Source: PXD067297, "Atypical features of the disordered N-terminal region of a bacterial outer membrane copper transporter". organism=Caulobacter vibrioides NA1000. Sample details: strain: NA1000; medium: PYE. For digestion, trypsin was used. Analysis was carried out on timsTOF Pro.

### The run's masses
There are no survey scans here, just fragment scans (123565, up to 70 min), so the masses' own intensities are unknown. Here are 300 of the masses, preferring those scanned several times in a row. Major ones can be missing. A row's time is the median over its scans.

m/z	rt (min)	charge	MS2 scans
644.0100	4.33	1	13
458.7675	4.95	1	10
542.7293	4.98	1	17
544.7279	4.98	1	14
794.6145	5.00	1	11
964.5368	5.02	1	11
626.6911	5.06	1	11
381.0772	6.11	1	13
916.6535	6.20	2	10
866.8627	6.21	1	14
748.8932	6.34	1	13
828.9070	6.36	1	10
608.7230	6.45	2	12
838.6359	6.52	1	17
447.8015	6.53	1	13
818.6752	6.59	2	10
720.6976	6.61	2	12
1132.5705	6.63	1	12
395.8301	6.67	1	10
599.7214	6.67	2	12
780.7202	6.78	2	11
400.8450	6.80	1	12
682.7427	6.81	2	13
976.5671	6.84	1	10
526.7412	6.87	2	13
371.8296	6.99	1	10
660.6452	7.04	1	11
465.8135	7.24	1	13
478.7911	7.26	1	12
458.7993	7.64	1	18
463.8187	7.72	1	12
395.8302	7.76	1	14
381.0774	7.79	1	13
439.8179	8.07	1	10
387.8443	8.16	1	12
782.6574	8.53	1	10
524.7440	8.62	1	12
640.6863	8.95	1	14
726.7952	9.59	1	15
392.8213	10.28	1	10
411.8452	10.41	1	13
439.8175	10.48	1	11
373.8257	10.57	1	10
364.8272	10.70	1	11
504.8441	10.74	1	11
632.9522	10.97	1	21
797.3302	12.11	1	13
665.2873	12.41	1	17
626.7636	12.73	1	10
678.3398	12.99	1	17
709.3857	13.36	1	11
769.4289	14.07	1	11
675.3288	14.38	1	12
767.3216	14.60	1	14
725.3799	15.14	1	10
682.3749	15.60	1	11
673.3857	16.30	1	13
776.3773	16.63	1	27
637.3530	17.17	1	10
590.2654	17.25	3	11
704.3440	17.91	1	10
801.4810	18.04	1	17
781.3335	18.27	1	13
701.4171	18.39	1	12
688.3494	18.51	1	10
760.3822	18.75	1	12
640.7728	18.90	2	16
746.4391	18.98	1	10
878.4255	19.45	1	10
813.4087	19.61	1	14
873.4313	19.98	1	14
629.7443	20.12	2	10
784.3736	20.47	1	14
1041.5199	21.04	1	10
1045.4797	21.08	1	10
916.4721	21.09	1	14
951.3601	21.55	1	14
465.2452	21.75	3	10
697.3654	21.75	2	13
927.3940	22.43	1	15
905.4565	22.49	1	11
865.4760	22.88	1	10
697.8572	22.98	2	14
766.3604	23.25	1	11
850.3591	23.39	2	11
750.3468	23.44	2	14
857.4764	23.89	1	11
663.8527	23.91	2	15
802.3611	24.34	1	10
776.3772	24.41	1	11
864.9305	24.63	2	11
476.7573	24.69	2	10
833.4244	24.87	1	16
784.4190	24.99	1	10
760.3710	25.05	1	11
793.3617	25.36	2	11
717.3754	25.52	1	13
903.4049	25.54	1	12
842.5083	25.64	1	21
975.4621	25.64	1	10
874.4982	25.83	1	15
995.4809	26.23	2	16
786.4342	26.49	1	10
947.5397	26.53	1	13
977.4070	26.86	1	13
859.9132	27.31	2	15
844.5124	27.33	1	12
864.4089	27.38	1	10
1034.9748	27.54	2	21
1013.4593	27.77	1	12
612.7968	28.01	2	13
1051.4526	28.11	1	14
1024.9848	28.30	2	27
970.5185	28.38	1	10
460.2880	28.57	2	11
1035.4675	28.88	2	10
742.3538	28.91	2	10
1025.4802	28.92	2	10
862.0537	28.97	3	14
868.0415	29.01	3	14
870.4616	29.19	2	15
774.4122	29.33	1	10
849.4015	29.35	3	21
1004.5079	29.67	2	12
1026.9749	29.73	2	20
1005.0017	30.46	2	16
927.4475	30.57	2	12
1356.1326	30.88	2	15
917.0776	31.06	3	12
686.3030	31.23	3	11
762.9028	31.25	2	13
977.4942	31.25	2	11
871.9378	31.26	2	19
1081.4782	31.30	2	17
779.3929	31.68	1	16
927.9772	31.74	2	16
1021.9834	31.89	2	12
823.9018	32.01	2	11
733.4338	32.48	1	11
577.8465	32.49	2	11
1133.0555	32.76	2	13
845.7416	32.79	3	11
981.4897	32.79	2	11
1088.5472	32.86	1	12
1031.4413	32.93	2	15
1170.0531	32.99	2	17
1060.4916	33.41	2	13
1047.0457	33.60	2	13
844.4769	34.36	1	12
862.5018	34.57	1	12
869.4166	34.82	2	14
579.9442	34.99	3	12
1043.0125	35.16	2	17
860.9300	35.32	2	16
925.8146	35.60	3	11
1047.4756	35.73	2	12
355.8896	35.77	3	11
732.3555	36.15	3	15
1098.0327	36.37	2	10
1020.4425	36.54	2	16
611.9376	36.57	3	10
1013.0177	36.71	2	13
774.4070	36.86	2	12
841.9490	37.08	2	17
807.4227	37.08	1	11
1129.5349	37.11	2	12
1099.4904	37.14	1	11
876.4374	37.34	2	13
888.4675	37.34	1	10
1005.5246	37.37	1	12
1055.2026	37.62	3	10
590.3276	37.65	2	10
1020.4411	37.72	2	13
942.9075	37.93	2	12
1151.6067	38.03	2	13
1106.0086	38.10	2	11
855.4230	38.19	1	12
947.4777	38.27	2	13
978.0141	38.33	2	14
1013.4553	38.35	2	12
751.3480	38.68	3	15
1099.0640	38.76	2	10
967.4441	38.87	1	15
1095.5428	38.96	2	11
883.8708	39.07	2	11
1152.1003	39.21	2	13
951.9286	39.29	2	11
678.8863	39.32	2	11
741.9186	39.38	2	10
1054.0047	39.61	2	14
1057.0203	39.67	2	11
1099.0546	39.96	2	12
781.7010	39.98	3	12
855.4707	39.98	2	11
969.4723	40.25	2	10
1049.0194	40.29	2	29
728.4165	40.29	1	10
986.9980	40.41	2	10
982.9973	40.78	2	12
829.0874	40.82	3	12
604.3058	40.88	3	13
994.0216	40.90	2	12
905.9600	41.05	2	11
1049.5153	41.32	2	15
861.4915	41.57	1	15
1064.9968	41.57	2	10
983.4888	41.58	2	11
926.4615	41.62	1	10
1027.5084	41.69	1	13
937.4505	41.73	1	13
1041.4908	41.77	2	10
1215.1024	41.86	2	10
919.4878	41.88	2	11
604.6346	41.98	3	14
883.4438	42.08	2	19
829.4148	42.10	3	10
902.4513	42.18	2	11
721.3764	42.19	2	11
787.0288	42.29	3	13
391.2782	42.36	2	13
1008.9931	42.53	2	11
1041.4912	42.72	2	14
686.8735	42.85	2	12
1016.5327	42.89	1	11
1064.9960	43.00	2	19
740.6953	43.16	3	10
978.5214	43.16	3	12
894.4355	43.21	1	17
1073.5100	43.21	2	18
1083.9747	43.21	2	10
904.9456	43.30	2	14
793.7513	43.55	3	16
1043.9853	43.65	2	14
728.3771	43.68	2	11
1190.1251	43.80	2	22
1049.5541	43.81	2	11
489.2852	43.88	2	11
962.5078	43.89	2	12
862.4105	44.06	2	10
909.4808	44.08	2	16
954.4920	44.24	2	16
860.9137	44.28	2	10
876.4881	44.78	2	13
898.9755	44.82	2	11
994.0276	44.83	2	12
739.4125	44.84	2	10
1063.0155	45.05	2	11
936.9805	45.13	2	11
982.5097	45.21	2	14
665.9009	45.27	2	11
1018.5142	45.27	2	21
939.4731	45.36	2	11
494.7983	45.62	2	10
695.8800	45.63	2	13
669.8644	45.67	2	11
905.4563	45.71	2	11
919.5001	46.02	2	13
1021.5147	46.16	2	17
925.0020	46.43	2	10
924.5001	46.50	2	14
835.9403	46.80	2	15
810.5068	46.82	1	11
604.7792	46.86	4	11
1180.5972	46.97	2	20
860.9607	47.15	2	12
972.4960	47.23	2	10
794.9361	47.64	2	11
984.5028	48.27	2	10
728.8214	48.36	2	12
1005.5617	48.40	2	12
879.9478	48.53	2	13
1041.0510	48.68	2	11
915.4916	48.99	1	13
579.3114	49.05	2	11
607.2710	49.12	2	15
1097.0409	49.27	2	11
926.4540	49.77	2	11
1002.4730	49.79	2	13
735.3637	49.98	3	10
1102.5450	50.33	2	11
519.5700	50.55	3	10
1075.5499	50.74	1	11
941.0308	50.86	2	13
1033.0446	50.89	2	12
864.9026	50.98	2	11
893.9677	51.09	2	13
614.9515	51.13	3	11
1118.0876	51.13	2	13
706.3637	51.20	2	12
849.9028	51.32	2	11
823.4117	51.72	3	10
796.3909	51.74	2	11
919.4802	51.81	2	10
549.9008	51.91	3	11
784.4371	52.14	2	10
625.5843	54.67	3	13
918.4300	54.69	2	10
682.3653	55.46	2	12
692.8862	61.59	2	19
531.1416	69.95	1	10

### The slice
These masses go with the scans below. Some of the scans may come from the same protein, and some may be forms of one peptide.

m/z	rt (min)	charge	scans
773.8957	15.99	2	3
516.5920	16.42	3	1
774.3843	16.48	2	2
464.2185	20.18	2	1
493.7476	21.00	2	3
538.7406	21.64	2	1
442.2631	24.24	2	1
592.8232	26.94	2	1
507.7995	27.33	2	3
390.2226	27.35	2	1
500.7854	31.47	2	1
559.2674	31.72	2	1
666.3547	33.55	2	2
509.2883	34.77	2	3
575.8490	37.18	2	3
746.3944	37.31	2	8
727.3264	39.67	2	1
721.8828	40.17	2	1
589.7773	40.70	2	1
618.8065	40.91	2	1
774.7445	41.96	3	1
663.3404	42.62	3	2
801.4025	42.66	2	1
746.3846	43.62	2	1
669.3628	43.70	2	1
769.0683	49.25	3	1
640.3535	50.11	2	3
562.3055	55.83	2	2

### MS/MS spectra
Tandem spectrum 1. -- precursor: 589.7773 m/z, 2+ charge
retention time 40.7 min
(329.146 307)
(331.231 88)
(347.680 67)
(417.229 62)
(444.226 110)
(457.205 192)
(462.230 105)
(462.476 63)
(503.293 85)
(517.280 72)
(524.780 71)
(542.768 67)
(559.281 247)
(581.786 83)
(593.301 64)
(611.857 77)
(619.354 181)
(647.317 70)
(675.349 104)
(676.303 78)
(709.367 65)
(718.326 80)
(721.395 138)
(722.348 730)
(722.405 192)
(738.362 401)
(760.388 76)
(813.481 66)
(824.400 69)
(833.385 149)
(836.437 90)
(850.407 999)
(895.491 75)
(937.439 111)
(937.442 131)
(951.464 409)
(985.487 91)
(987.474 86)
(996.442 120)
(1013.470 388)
Fragment annotation: y2+ +YF at 329.146, y3+ +Q at 457.205, b4+ at 462.230, b5+ +P at 559.281, b6+ +Y at 722.348, b7+ +Q at 850.407, b8+ +Y at 1013.470, b4-H2O+ at 444.226, b7-NH3+ at 833.385, b8-NH3+ at 996.442
Possible identities:
1. KGFEPYQYF (confidence 99%)
From: Ferrichrome-iron receptor (CCNA_01856, A0A0H3C999)

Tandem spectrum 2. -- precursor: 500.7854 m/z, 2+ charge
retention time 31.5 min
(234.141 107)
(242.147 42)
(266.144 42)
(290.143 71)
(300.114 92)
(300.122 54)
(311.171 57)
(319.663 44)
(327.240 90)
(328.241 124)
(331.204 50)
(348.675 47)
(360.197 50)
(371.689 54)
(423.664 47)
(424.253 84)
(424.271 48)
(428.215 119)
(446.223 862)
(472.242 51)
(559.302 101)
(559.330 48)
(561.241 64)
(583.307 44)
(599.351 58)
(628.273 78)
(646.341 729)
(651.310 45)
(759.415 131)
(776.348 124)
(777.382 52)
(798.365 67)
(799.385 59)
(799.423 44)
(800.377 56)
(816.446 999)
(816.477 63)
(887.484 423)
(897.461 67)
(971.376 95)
Fragment annotation: y2+ +SK at 234.141, y4+ +PD at 446.223, y5+ +L at 559.302, y6+ +S at 646.341, y7+ +I at 759.415, y8+ +G at 816.446, y9+ +A at 887.484, b3+ +LAG at 242.147, y4-H2O+ at 428.215, y8-NH3+ at 799.423, b5-H2O+ at 424.253
Possible identities:
1. LAGISLPDSK (confidence 99%)
From: Chemotaxis protein methyltransferase (CCNA_00444, A0A0H3C6W0)

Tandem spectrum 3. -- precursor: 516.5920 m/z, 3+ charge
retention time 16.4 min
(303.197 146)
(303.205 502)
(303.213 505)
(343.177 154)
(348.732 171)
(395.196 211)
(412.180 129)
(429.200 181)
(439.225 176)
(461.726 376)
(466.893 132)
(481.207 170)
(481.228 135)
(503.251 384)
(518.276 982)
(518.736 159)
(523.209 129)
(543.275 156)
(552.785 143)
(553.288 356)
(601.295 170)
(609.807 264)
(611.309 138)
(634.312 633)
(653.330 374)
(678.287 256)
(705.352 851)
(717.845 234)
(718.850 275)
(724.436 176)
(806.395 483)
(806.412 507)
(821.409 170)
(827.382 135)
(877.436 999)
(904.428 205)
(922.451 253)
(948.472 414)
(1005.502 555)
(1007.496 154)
Fragment annotation: y2+ +KR at 303.213, y5+ +DTD at 634.312, y6+ +A at 705.352, y7+ +T at 806.395, y8+ +A at 877.436, y8++ at 439.225, y9+ +A at 948.472, y10+ +G at 1005.502, y10++ at 503.251, y11++ +V at 552.785, y12++ +N at 609.807, y14++ +Q(+0.98)S at 717.845, b5+ at 543.275, y12-NH3++ at 601.295
Possible identities:
1. IQ(+0.98)SNVGAATADTDKR (confidence 98%)
From: Ferrichrome-iron receptor (CCNA_01856, A0A0H3C999)

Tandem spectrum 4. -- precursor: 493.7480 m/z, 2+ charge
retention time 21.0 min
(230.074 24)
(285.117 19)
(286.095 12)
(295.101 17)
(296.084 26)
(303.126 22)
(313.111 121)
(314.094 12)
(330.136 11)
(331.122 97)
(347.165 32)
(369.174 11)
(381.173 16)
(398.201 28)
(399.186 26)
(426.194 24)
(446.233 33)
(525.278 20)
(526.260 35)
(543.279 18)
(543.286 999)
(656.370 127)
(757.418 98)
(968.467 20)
Fragment annotation: y3+ +GDR at 347.165, y4+ +V at 446.233, y5+ +P at 543.286, y6+ +L at 656.370, y7+ +T at 757.418, b2+ +DN at 230.074, b3+ +T at 331.122, y3-NH3+ at 330.136, y5-H2O+ at 525.278, y5-NH3+ at 526.260, b3-H2O+ at 313.111, b3-NH3+ at 314.094, b4-H2O+ at 426.194, a3+ at 303.126, PVGD internal at 369.174
Possible identities:
1. DNTLPVGDR (confidence 99%)
From: Ferrichrome-iron receptor (CCNA_01856, A0A0H3C999)

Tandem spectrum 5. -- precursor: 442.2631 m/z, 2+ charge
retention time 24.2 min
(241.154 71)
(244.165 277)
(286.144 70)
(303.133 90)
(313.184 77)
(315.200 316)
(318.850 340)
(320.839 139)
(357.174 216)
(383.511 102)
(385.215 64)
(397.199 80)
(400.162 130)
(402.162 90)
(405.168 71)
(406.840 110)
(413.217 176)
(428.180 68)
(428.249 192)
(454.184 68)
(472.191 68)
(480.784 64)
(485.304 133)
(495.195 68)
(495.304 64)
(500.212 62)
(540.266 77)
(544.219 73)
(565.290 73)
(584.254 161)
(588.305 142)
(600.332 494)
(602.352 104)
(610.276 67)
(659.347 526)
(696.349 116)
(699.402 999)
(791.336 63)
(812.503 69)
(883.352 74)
Fragment annotation: y2+ +PK at 244.165, y3+ +A at 315.200, y5+ +AV at 485.304, y6+ +D at 600.332, y7+ +V at 699.402, DAVA internal at 357.174
Possible identities:
1. AIVDAVAPK (confidence 50%)
2. ALVDAVAPK (confidence 50%)
From: PEP phosphonomutase related enzyme (CCNA_01980, A0A0H3CAU0)

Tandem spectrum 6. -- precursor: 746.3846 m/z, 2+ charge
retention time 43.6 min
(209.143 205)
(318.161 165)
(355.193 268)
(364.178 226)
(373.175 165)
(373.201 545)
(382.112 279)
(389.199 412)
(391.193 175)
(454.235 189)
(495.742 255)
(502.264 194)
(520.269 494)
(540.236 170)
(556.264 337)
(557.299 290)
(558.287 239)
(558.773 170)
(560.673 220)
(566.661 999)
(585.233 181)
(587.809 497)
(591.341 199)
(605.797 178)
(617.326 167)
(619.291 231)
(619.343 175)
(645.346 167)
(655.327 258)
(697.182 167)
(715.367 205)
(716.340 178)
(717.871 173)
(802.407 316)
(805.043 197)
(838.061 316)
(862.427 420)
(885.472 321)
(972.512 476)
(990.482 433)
Fragment annotation: y3+ +IGE at 318.161, y4+ +A at 389.199, y9+ at 972.512, b4+ at 373.201, b5+ +F at 520.269, b6+ +V at 619.343, b8+ +QD at 862.427, b9+ +Q at 990.482, b4-H2O+ at 355.193, b5-H2O+ at 502.264
Possible identities:
1. TTAVFVQDQIAIGE (confidence 90%)
From: Ferrichrome-iron receptor (CCNA_01856, A0A0H3C999)

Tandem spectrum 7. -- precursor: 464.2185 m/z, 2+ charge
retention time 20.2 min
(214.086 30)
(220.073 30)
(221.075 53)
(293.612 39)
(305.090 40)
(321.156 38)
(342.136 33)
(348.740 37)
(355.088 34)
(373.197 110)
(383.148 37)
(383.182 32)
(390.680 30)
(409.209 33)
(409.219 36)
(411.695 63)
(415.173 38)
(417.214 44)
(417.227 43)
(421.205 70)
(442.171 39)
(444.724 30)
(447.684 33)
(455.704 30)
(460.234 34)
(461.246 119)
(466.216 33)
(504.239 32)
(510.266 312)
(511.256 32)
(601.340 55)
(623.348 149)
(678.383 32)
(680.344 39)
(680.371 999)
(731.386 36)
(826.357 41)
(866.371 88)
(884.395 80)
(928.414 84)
Fragment annotation: y3+ +AYR at 409.219, y4+ +T at 510.266, y5+ +L at 623.348, y6+ +G at 680.371, b3+ +SC(+57.02)G at 305.090, y2-NH3+ at 321.156, y7-H2O++ at 411.695, a2+ at 220.073, prec-NH3++ at 455.704
Possible identities:
1. SC(+57.02)GLTAYR (confidence 98%)
From: Chemotaxis protein methyltransferase (CCNA_00444, A0A0H3C6W0)

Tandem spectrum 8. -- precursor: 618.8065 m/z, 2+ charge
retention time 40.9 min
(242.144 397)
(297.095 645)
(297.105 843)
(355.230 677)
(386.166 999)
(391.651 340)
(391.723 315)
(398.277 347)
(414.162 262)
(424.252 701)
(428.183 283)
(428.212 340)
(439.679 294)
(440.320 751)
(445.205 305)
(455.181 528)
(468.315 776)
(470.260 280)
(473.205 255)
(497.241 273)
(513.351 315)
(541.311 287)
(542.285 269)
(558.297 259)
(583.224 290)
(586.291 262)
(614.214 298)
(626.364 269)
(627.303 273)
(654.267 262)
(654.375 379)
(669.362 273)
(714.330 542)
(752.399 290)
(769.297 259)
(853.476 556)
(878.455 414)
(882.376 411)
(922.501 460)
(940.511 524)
Fragment annotation: y2+ +YD at 297.105, y4+ +AS at 455.181, y5+ +Q at 583.224, y6+ +A at 654.267, y7+ +D at 769.297, y8+ +I at 882.376, b3+ +GLA at 242.144, b4+ +L at 355.230, b5+ +I at 468.315, b7+ +DA at 654.375, b9+ +QA at 853.476, b10+ +S at 940.511, b10-H2O+ at 922.501, a5+ at 440.320, DAQA internal at 386.166, IDAQ internal at 428.212
Possible identities:
1. GLALIDAQASYD (confidence 99%)
From: Ferrichrome-iron receptor (CCNA_01856, A0A0H3C999)

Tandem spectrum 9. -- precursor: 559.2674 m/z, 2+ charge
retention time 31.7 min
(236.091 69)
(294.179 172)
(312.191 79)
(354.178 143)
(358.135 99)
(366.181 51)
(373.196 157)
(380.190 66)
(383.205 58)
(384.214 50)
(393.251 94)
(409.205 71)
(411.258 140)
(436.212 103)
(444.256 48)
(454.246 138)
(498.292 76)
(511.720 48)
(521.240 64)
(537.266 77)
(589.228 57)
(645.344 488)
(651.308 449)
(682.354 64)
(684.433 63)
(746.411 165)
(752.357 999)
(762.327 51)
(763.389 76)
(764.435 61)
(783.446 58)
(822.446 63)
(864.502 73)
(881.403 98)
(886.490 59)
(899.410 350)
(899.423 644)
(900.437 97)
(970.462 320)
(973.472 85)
Fragment annotation: y2+ +FK at 294.179, y3+ +D at 409.205, y4+ +Q at 537.266, y5+ +N at 651.308, y6+ +T at 752.357, y7+ +F at 899.423, y8+ +A at 970.462, b3+ +FAF at 366.181, y7-H2O+ at 881.403, NQD internal at 358.135
Possible identities:
1. FAFTNQDFK (confidence 99%)
From: Chemotaxis protein methyltransferase (CCNA_00444, A0A0H3C6W0)

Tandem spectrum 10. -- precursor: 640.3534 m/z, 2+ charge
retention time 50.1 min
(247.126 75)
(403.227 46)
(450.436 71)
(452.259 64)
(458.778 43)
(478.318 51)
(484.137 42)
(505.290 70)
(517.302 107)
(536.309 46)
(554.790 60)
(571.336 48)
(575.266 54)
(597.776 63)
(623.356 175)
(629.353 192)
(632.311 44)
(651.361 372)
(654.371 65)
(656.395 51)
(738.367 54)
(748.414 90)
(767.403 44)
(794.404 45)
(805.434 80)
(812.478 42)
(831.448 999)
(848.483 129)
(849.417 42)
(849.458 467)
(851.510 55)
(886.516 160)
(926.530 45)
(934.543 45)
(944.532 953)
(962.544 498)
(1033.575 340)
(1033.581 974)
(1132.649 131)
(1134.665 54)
Fragment annotation: y2+ +VE at 247.126, y6+ at 629.353, b5+ at 651.361, b6+ +P at 748.414, b7+ +T at 849.458, b8+ +L at 962.544, b9+ +A at 1033.581, b10+ +V at 1132.649, b7-H2O+ at 831.448, b8-H2O+ at 944.532, a8+ at 934.543
Possible identities:
1. RYAIFPTLAVE (confidence 99%)
From: Ferrichrome-iron receptor (CCNA_01856, A0A0H3C999)

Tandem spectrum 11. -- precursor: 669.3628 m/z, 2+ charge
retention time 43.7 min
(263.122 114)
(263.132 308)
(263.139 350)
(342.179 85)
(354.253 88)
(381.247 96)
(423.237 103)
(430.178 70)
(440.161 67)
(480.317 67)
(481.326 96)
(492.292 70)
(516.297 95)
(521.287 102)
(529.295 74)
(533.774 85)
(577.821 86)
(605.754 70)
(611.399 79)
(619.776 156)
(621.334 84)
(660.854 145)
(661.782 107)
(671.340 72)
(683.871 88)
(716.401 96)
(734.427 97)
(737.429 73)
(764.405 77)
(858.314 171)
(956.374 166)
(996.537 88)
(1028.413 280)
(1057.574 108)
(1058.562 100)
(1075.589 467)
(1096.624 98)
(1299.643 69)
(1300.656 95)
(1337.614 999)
Fragment annotation: y2+ +PF at 263.139, b3+ +QNV at 342.179, b7+ at 764.405, b10+ +PTI at 1075.589, b10-H2O+ at 1057.574, b10-NH3+ at 1058.562, b10-H2O++ at 529.295, b11-H2O++ at 577.821, prec-NH3++ at 660.854, ITAH internal at 423.237
Possible identities:
1. QNVITAHPTIPF (confidence 60%)
From: Ferrichrome-iron receptor (CCNA_01856, A0A0H3C999), if the peptide is right

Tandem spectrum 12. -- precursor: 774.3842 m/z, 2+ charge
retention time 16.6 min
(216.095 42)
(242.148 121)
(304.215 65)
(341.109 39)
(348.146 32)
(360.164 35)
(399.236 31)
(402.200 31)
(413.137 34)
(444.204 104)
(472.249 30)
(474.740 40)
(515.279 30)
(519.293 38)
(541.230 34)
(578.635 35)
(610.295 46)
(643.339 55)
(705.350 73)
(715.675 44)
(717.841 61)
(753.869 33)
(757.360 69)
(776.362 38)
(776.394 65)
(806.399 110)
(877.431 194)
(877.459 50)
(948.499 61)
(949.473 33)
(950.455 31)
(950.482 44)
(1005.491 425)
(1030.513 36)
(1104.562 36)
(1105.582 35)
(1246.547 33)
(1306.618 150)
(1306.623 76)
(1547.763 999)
The same neutral mass as scan 3, at another charge and at about the same time. A modification may sit on another residue here, which would move the fragments between the two sites. The peaks in common include that scan's y6+, y7+, y8+, y10+ and y14++.
Fragment annotation: y4+ at 519.293, y6+ +AD at 705.350, y7+ +T at 806.399, y8+ +A at 877.431, y9++ +A at 474.740, y10+ +G at 1005.491, y11+ +V at 1104.562, y12++ +N(+0.98) at 610.295, y13+ +S at 1306.623, y14++ +Q at 717.841, b2+ +IQ at 242.148, b4+ +SN(+0.98) at 444.204, prec+ at 1547.763
Possible identities:
1. IQSN(+0.98)VGAATADTDKR (confidence 99%)
From: Ferrichrome-iron receptor (CCNA_01856, A0A0H3C999)

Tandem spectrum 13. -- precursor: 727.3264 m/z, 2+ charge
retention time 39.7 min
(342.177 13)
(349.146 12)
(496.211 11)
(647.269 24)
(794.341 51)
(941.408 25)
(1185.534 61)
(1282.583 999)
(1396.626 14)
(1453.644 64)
Fragment annotation: y5+ at 647.269, y6+ +F at 794.341, y7+ +F at 941.408, y9+ +PF at 1185.534, y10+ +P at 1282.583, y11+ +N at 1396.626, b4-NH3+ at 349.146, prec+ at 1453.644, PPF internal at 342.177
Possible identities:
1. GNPPFFFDQNDR (confidence 99%)
From: Ferrichrome-iron receptor (CCNA_01856, A0A0H3C999)

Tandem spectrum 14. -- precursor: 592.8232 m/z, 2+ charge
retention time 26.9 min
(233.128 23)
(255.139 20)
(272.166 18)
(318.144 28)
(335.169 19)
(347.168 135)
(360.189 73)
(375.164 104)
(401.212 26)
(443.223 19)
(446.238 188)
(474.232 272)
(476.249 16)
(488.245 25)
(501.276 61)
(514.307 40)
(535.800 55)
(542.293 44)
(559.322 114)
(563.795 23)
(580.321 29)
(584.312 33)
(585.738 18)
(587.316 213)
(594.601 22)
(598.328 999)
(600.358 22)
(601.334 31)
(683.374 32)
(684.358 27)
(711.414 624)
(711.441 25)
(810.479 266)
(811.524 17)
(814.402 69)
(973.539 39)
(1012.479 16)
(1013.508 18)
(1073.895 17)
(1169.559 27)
Fragment annotation: y4+ at 501.276, y5+ +P at 598.328, y6+ +I at 711.414, y7+ +V at 810.479, y8+ +Y at 973.539, y9++ +P at 535.800, b4+ at 375.164, b5+ +V at 474.232, b6+ +I at 587.316, y5-H2O+ at 580.321, a4+ at 347.168, a5+ at 446.238, a6+ at 559.322, prec-NH3++ at 584.312, GPY internal at 318.144, PYV internal at 360.189
Possible identities:
1. GGPYVIPTQPR (confidence 99%)
From: Ferrichrome-iron receptor (CCNA_01856, A0A0H3C999)

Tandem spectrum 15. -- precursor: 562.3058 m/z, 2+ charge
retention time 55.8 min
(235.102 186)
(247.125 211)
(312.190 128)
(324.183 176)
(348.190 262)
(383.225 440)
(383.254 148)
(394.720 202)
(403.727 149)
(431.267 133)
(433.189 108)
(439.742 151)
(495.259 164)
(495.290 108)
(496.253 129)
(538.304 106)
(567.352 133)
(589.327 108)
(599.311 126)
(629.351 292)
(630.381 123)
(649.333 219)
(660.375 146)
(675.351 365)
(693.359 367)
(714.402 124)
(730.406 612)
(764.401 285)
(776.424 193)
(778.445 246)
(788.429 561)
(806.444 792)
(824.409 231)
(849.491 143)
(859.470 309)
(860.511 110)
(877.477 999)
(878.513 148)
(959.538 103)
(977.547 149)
Against scan 10, this peptide measures about 156.10 Da lighter. Shared peaks include that scan's y2+ and y6+. Moved by the same mass: that scan's b5+ to 495.259 (b4+ here), b7+ to 693.359 (b6+ here), b8+ to 806.444 (b7+ here), b9+ to 877.477 (b8+ here).
Fragment annotation: y2+ +VE at 247.125, y6+ at 629.351, y7+ +F at 776.424, b3+ +YAI at 348.190, b4+ +F at 495.259, b6+ +PT at 693.359, b7+ +L at 806.444, b8+ +A at 877.477, b6-H2O+ at 675.351, b7-H2O+ at 788.429, b8-H2O+ at 859.470, a7+ at 778.445, a8+ at 849.491, PTL internal at 312.190
Possible identities:
1. YAIFPTLAVE (confidence 99%)
From: Ferrichrome-iron receptor (CCNA_01856, A0A0H3C999)

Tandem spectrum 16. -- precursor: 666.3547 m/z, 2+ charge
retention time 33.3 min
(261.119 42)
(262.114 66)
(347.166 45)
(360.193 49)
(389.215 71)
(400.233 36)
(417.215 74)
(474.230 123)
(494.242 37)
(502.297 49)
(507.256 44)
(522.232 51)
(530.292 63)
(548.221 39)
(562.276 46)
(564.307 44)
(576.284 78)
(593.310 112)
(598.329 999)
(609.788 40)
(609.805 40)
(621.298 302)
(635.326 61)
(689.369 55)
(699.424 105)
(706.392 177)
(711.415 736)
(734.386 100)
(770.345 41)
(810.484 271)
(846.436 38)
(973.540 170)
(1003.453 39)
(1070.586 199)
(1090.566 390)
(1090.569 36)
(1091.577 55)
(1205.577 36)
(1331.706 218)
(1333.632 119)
Compared with scan 14, the neutral mass is about 147.06 Da heavier. Shared peaks include that scan's y5+, y6+, y7+ and y8+. Shifted by that mass: that scan's b4+ to 522.232 (b5+ here), b5+ to 621.298 (b6+ here), b6+ to 734.386 (b7+ here).
Fragment annotation: y3+ +QPR at 400.233, y5+ +PT at 598.329, y6+ +I at 711.415, y7+ +V at 810.484, y8+ +Y at 973.540, y9+ +P at 1070.586, y10++ +G at 564.307, b3+ +FGG at 262.114, b5+ +PY at 522.232, b6+ +V at 621.298, b7+ +I at 734.386, a7+ at 706.392, prec+ at 1331.706
Possible identities:
1. FGGPYVIPTQPR (confidence 99%)
From: Ferrichrome-iron receptor (CCNA_01856, A0A0H3C999)

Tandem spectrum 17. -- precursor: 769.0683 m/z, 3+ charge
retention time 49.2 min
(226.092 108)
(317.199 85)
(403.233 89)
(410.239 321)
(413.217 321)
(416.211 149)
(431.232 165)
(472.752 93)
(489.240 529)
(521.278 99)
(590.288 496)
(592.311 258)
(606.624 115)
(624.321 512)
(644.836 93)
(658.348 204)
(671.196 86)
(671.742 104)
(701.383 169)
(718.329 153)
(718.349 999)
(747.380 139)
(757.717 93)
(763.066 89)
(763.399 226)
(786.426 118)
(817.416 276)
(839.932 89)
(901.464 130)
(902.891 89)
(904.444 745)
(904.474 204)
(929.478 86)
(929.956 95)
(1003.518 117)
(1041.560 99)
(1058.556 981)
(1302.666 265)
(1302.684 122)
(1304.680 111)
Fragment annotation: y4+ at 489.240, y5+ +T at 590.288, y6+ +Q at 718.349, y7+ +V at 817.416, y8+ +S at 904.444, y9+ +V at 1003.518, y11++ +PF at 624.321, b7+ at 747.380, b10+ +PTI at 1058.556, b12+ +PF at 1302.684, b13++ +V at 701.383, y15-NH3++ at 839.932, b5-H2O+ at 521.278, b6-H2O+ at 592.311, prec-H2O+++ at 763.066, prec-NH3+++ at 763.399, SVQT internal at 416.211, PFVS internal at 431.232
Possible identities:
1. (-17.03)-QNVITAHPTIPFVSVQTGEQR (confidence 90%)
From: Ferrichrome-iron receptor (CCNA_01856, A0A0H3C999)

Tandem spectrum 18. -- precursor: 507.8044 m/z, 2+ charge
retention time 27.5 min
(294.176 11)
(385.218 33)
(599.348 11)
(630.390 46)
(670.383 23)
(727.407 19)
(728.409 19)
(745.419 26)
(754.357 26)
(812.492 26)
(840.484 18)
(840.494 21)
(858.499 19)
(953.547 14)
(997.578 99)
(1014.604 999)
Fragment annotation: y6+ at 630.390, y7+ +D at 745.419, y8+ +L at 858.499, b3+ +RLD at 385.218, b5+ +IT at 599.348, b6+ +A at 670.383, b7+ +G at 727.407, b8+ +L at 840.494, a8+ at 812.492, prec+ at 1014.604
Possible identities:
1. RLDITAGLR (confidence 90%)
From: Ferrichrome-iron receptor (CCNA_01856, A0A0H3C999)

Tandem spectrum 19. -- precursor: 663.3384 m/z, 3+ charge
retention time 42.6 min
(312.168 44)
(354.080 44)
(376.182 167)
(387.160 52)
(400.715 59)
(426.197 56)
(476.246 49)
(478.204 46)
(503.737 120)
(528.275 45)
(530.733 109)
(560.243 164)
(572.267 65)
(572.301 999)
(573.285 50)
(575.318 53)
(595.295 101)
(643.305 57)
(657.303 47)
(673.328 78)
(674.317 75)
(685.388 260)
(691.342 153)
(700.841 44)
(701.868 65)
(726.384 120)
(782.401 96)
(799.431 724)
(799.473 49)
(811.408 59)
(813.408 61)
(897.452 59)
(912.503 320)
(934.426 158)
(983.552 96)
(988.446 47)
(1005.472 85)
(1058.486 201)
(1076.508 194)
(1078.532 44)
Fragment annotation: y3+ +NDK at 376.182, y5+ +PV at 572.301, y6+ +L at 685.388, y7+ +N at 799.431, y9+ +AI at 983.552, b7+ at 691.342, b10+ +GAD at 934.426, b11+ +A at 1005.472, b12+ +A at 1076.508, y7-NH3+ at 782.401, b6-H2O+ at 560.243, b7-H2O+ at 673.328, b7-NH3+ at 674.317, b11-NH3+ at 988.446, b12-H2O+ at 1058.486, PVND internal at 426.197
Possible identities:
1. AGSFNTLGADAAINLPVNDK (confidence 90%)
From: Ferrichrome-iron receptor (CCNA_01856, A0A0H3C999)

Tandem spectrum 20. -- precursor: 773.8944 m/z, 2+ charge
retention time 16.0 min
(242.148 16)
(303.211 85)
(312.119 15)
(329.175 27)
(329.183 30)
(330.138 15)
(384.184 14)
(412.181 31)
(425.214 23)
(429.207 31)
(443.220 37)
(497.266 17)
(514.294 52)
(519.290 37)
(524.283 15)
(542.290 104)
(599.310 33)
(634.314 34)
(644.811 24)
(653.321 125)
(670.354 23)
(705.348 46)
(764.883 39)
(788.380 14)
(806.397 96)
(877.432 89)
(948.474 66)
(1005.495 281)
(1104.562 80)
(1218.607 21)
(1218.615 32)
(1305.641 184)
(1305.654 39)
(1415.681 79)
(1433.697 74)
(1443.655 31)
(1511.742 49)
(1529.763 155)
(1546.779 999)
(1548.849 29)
Against scan 12, this peptide measures about 0.98 Da lighter. Shared peaks include that scan's b2+, y4+, y6+, y7+, y8+, y10+ and y11+. Moved by the same mass: that scan's b4+ to 443.220, y13+ to 1305.641.
Fragment annotation: y2+ +KR at 303.211, y4+ +TD at 519.290, y5+ +D at 634.314, y6+ +A at 705.348, y7+ +T at 806.397, y8+ +A at 877.432, y9+ +A at 948.474, y10+ +G at 1005.495, y11+ +V at 1104.562, y12+ +N at 1218.607, y13+ +S at 1305.641, y13++ at 653.321, y14+ +Q at 1433.697, b2+ +IQ at 242.148, b3+ +S at 329.183, b4+ +N at 443.220, b5+ +V at 542.290, b6+ +G at 599.310, b7+ +A at 670.354, y7-H2O+ at 788.380, y13-NH3++ at 644.811, y14-H2O+ at 1415.681, b4-H2O+ at 425.214, b5-H2O+ at 524.283, a5+ at 514.294, prec-H2O++ at 764.883, prec+ at 1546.779, QSN internal at 330.138, QSNV internal at 429.207
Possible identities:
1. IQSNVGAATADTDKR (confidence 99%)
From: Ferrichrome-iron receptor (CCNA_01856, A0A0H3C999)

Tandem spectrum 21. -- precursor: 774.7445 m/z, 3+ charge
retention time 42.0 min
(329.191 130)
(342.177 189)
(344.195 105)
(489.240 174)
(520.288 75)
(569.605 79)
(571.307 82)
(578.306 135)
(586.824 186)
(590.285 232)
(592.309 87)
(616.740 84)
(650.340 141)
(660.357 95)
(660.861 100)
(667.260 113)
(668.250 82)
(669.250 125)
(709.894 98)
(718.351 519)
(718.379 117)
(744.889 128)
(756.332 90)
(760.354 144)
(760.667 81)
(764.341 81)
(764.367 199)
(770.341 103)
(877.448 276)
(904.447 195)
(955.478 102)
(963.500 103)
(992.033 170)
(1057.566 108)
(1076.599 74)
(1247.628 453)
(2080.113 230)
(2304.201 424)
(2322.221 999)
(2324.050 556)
Relative to scan 17, the neutral mass is about 17.03 Da heavier. Shared peaks include that scan's y4+, y5+, y6+ and y8+. Moved by the same mass, divided by the ion's charge: that scan's b13++ to 709.894.
Fragment annotation: y4+ at 489.240, y5+ +T at 590.285, y6+ +Q at 718.351, y8+ +SV at 904.447, y11+ +PFV at 1247.628, y19+ at 2080.113, b3+ +QNV at 342.177, b11++ at 586.824, b12++ +F at 660.357, b13++ +V at 709.894, b11-NH3++ at 578.306, b14-NH3++ at 744.889, prec+ at 2322.221, PFV internal at 344.195, b12++ 13C at 660.861
Possible identities:
1. QNVITAHPTIPFVSVQTGEQR (confidence 90%)
From: Ferrichrome-iron receptor (CCNA_01856, A0A0H3C999)

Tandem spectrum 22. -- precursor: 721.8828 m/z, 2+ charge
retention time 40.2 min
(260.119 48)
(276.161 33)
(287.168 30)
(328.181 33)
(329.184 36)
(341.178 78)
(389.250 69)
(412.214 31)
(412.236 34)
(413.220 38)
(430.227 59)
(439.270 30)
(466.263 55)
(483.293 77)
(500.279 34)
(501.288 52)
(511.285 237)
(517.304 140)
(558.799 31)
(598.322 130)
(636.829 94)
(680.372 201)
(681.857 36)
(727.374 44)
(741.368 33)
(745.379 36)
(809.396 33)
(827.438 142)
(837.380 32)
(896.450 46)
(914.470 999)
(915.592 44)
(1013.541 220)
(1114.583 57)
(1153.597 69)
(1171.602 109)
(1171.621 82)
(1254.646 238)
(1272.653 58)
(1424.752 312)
Fragment annotation: y2+ +TR at 276.161, y3+ +I at 389.250, y4+ +Q at 517.304, y5+ +Y at 680.372, y6+ +F at 827.438, y7+ +S at 914.470, y8+ +V at 1013.541, y9+ +T at 1114.583, y10+ +G at 1171.602, y11+ +T at 1272.653, y11++ at 636.829, b4+ at 329.184, b5+ +T at 430.227, y4-NH3+ at 500.279, y7-H2O+ at 896.450, y10-H2O+ at 1153.597, y11-H2O+ at 1254.646, b5-H2O+ at 412.214, b6-H2O+ at 511.285, b7-H2O+ at 598.322, b8-H2O+ at 745.379
Possible identities:
1. GLTGTVSFYQITR (confidence 99%)
From: Ferrichrome-iron receptor (CCNA_01856, A0A0H3C999)

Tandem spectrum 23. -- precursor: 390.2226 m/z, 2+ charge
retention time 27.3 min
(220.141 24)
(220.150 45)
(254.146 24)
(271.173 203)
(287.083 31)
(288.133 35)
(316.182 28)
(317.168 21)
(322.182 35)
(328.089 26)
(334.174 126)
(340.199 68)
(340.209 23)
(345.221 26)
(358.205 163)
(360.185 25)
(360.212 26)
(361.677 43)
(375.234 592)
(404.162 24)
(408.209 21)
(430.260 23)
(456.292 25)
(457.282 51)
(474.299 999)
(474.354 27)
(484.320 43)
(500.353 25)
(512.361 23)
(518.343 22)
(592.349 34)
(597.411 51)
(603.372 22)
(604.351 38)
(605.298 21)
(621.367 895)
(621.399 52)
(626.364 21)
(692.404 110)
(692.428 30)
Fragment annotation: y3+ +SLR at 375.234, y4+ +V at 474.299, y5+ +F at 621.367, y6+ +A at 692.404, y2-NH3+ at 271.173, y3-NH3+ at 358.205, y4-H2O+ at 456.292, y4-NH3+ at 457.282, y5-H2O+ at 603.372, y5-NH3+ at 604.351, b3-H2O+ at 288.133, FVS internal at 334.174
Possible identities:
1. SAFVSLR (confidence 99%)
From: Ferrichrome-iron receptor (CCNA_01856, A0A0H3C999)

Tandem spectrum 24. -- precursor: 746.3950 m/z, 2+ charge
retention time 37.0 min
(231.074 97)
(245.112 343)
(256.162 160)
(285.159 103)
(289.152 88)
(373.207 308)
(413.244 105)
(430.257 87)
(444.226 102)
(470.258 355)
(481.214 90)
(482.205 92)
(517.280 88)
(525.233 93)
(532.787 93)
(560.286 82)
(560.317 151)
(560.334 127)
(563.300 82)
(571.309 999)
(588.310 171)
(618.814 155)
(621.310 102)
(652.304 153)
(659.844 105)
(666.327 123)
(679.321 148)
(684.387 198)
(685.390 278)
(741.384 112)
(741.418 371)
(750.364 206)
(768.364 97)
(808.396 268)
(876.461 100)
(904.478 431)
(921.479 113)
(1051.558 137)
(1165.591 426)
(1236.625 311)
Fragment annotation: y2+ +PE at 245.112, y3+ +K at 373.207, y4+ +P at 470.258, y5+ +T at 571.309, y6+ +I at 684.387, y7+ +G at 741.418, y8+ +Y at 904.478, y9+ +F at 1051.558, y11+ +GG at 1165.591, y12+ +A at 1236.625, y12++ at 618.814, b3+ +GVV at 256.162, b7+ at 588.310, b9+ +YG at 808.396, b10+ +I at 921.479, y8-NH3++ at 444.226, y9-H2O++ at 517.280, y13-NH3++ at 659.844, a7+ at 560.317
Possible identities:
1. GVVAGGFYGITPKPE (confidence 99%)
From: Ferrichrome-iron receptor (CCNA_01856, A0A0H3C999)

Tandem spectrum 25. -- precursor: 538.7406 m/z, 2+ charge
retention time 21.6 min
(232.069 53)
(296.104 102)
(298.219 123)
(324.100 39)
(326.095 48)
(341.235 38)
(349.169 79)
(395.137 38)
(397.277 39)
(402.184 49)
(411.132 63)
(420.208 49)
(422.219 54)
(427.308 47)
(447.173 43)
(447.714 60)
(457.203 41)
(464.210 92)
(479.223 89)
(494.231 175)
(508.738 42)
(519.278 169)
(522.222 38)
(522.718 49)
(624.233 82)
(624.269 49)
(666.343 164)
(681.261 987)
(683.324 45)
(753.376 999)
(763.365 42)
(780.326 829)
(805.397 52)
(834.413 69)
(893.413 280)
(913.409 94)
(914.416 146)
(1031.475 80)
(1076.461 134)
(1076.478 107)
Fragment annotation: y3+ +SDK at 349.169, y4+ +A at 420.208, y5+ +V at 519.278, y6+ +F at 666.343, y7+ +S at 753.376, y8+ +C(+57.02) at 913.409, y8++ at 457.203, b2+ +YC(+57.02) at 324.100, b3+ +S at 411.132, a2+ at 296.104, C(+57.02)SF internal at 395.137
Possible identities:
1. YC(+57.02)SFVASDK (confidence 99%)
From: Chemotaxis protein methyltransferase (CCNA_00444, A0A0H3C6W0)

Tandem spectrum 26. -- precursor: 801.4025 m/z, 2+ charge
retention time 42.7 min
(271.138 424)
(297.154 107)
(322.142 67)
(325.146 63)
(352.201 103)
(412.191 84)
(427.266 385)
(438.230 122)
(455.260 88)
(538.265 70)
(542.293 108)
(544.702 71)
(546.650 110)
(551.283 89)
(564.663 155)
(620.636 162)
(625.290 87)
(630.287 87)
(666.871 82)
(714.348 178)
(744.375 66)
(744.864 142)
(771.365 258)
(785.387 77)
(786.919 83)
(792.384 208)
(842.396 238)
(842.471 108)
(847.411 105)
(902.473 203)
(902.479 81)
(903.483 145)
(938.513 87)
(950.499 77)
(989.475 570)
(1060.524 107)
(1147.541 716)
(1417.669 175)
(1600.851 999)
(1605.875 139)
Fragment annotation: y5+ at 551.283, y6+ +Y at 714.348, y7+ +G at 771.365, y8+ +A at 842.396, y9+ +F at 989.475, y10+ +A at 1060.524, y11+ +S at 1147.541, y14+ +NGV at 1417.669, y15++ +A at 744.864, b5+ at 455.260, b6+ +S at 542.293, b5-NH3+ at 438.230, a5+ at 427.266, prec-H2O++ at 792.384, NGV internal at 271.138
Possible identities:
1. IANGVSAFAGYAEGFK (confidence 99%)
From: Ferrichrome-iron receptor (CCNA_01856, A0A0H3C999)

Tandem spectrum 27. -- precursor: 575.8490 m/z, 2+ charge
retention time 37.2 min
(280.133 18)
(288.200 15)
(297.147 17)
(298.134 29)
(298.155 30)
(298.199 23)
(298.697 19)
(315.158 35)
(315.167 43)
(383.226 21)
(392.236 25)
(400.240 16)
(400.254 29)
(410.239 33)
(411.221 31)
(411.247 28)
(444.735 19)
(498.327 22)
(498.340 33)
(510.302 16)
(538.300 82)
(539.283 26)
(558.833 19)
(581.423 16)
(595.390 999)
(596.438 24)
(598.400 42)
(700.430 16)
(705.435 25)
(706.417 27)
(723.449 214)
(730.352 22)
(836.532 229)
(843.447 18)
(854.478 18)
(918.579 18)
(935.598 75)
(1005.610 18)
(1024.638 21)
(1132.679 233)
Fragment annotation: y2+ +IR at 288.200, y4+ +PL at 498.340, y5+ +P at 595.390, y5++ at 298.199, y6+ +Q at 723.449, y7+ +L at 836.532, y8+ +V at 935.598, b3+ +QSV at 315.167, y6-NH3+ at 706.417, y8-NH3+ at 918.579, y9-NH3+ at 1005.610, b4-H2O+ at 410.239, b4-NH3+ at 411.221, b5-H2O+ at 538.300, b5-NH3+ at 539.283
Possible identities:
1. QSVLQPPLIR (confidence 99%)
From: Ferrichrome-iron receptor (CCNA_01856, A0A0H3C999)

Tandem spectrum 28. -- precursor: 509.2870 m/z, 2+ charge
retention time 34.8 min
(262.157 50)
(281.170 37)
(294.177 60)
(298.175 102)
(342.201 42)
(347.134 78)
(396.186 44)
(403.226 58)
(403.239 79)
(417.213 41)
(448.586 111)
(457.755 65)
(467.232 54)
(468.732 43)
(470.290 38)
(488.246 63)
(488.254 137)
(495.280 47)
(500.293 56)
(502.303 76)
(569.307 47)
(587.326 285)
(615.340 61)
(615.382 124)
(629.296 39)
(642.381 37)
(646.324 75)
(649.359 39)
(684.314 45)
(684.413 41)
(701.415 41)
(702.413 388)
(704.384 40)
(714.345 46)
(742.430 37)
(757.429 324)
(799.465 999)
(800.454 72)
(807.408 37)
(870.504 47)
Fragment annotation: y3+ +IDR at 403.226, y4+ +V at 502.303, y5+ +L at 615.382, y6+ +S at 702.413, y7+ +P at 799.465, y8+ +A at 870.504, PSL internal at 298.175
Possible identities:
1. FAPSLVIDR (confidence 99%)
From: Ferrichrome-iron receptor (CCNA_01856, A0A0H3C999)

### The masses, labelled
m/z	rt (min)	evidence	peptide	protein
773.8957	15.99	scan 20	IQSNVGAATADTDKR	Ferrichrome-iron receptor (A0A0H3C999)
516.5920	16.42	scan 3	IQ(+0.98)SNVGAATADTDKR	Ferrichrome-iron receptor (A0A0H3C999)
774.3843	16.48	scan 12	IQSN(+0.98)VGAATADTDKR	Ferrichrome-iron receptor (A0A0H3C999)
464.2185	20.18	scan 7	SC(+57.02)GLTAYR	Chemotaxis protein methyltransferase (A0A0H3C6W0)
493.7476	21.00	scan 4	DNTLPVGDR	Ferrichrome-iron receptor (A0A0H3C999)
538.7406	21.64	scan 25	YC(+57.02)SFVASDK	Chemotaxis protein methyltransferase (A0A0H3C6W0)
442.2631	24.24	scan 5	AIVDAVAPK (I or L uncertain)	PEP phosphonomutase related enzyme (A0A0H3CAU0)
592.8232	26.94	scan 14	GGPYVIPTQPR	Ferrichrome-iron receptor (A0A0H3C999)
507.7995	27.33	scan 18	RLDITAGLR	Ferrichrome-iron receptor (A0A0H3C999)
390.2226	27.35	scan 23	SAFVSLR	Ferrichrome-iron receptor (A0A0H3C999)
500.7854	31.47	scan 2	LAGISLPDSK	Chemotaxis protein methyltransferase (A0A0H3C6W0)
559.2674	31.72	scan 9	FAFTNQDFK	Chemotaxis protein methyltransferase (A0A0H3C6W0)
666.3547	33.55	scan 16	FGGPYVIPTQPR	Ferrichrome-iron receptor (A0A0H3C999)
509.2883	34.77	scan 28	FAPSLVIDR	Ferrichrome-iron receptor (A0A0H3C999)
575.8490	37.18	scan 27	QSVLQPPLIR	Ferrichrome-iron receptor (A0A0H3C999)
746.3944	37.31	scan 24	GVVAGGFYGITPKPE	Ferrichrome-iron receptor (A0A0H3C999)
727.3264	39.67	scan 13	GNPPFFFDQNDR	Ferrichrome-iron receptor (A0A0H3C999)
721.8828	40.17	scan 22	GLTGTVSFYQITR	Ferrichrome-iron receptor (A0A0H3C999)
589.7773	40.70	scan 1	KGFEPYQYF	Ferrichrome-iron receptor (A0A0H3C999)
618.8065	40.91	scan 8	GLALIDAQASYD	Ferrichrome-iron receptor (A0A0H3C999)
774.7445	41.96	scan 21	QNVITAHPTIPFVSVQTGEQR	Ferrichrome-iron receptor (A0A0H3C999)
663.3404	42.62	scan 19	AGSFNTLGADAAINLPVNDK	Ferrichrome-iron receptor (A0A0H3C999)
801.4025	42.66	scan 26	IANGVSAFAGYAEGFK	Ferrichrome-iron receptor (A0A0H3C999)
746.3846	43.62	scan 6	TTAVFVQDQIAIGE	Ferrichrome-iron receptor (A0A0H3C999)
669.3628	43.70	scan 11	QNVITAHPTIPF (uncertain)	Ferrichrome-iron receptor (A0A0H3C999), if the peptide is right
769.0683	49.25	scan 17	(-17.03)-QNVITAHPTIPFVSVQTGEQR	Ferrichrome-iron receptor (A0A0H3C999)
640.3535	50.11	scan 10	RYAIFPTLAVE	Ferrichrome-iron receptor (A0A0H3C999)
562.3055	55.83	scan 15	YAIFPTLAVE	Ferrichrome-iron receptor (A0A0H3C999)

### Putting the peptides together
- Scans 1, 3, 4, 6, 8, 10, 12, 13, 14, 15, 16, 17, 18, 19, 20, 21, 22, 23, 24, 26, 27 and 28: 19 peptides of Ferrichrome-iron receptor (CCNA_01856, A0A0H3C999). These scans cover residues 136-145, 219-238, 261-271, 301-309, 439-450, 453-475, 481-495, 506-536, 553-586, 618-626, 675-686 and 703-729 of its 732 residues. Scan 11 may belong here too.
- Scans 2, 7, 9 and 25: 4 peptides of Chemotaxis protein methyltransferase (CCNA_00444, A0A0H3C6W0). These scans cover residues 20-28, 37-46, 69-77 and 282-289 of its 293 residues.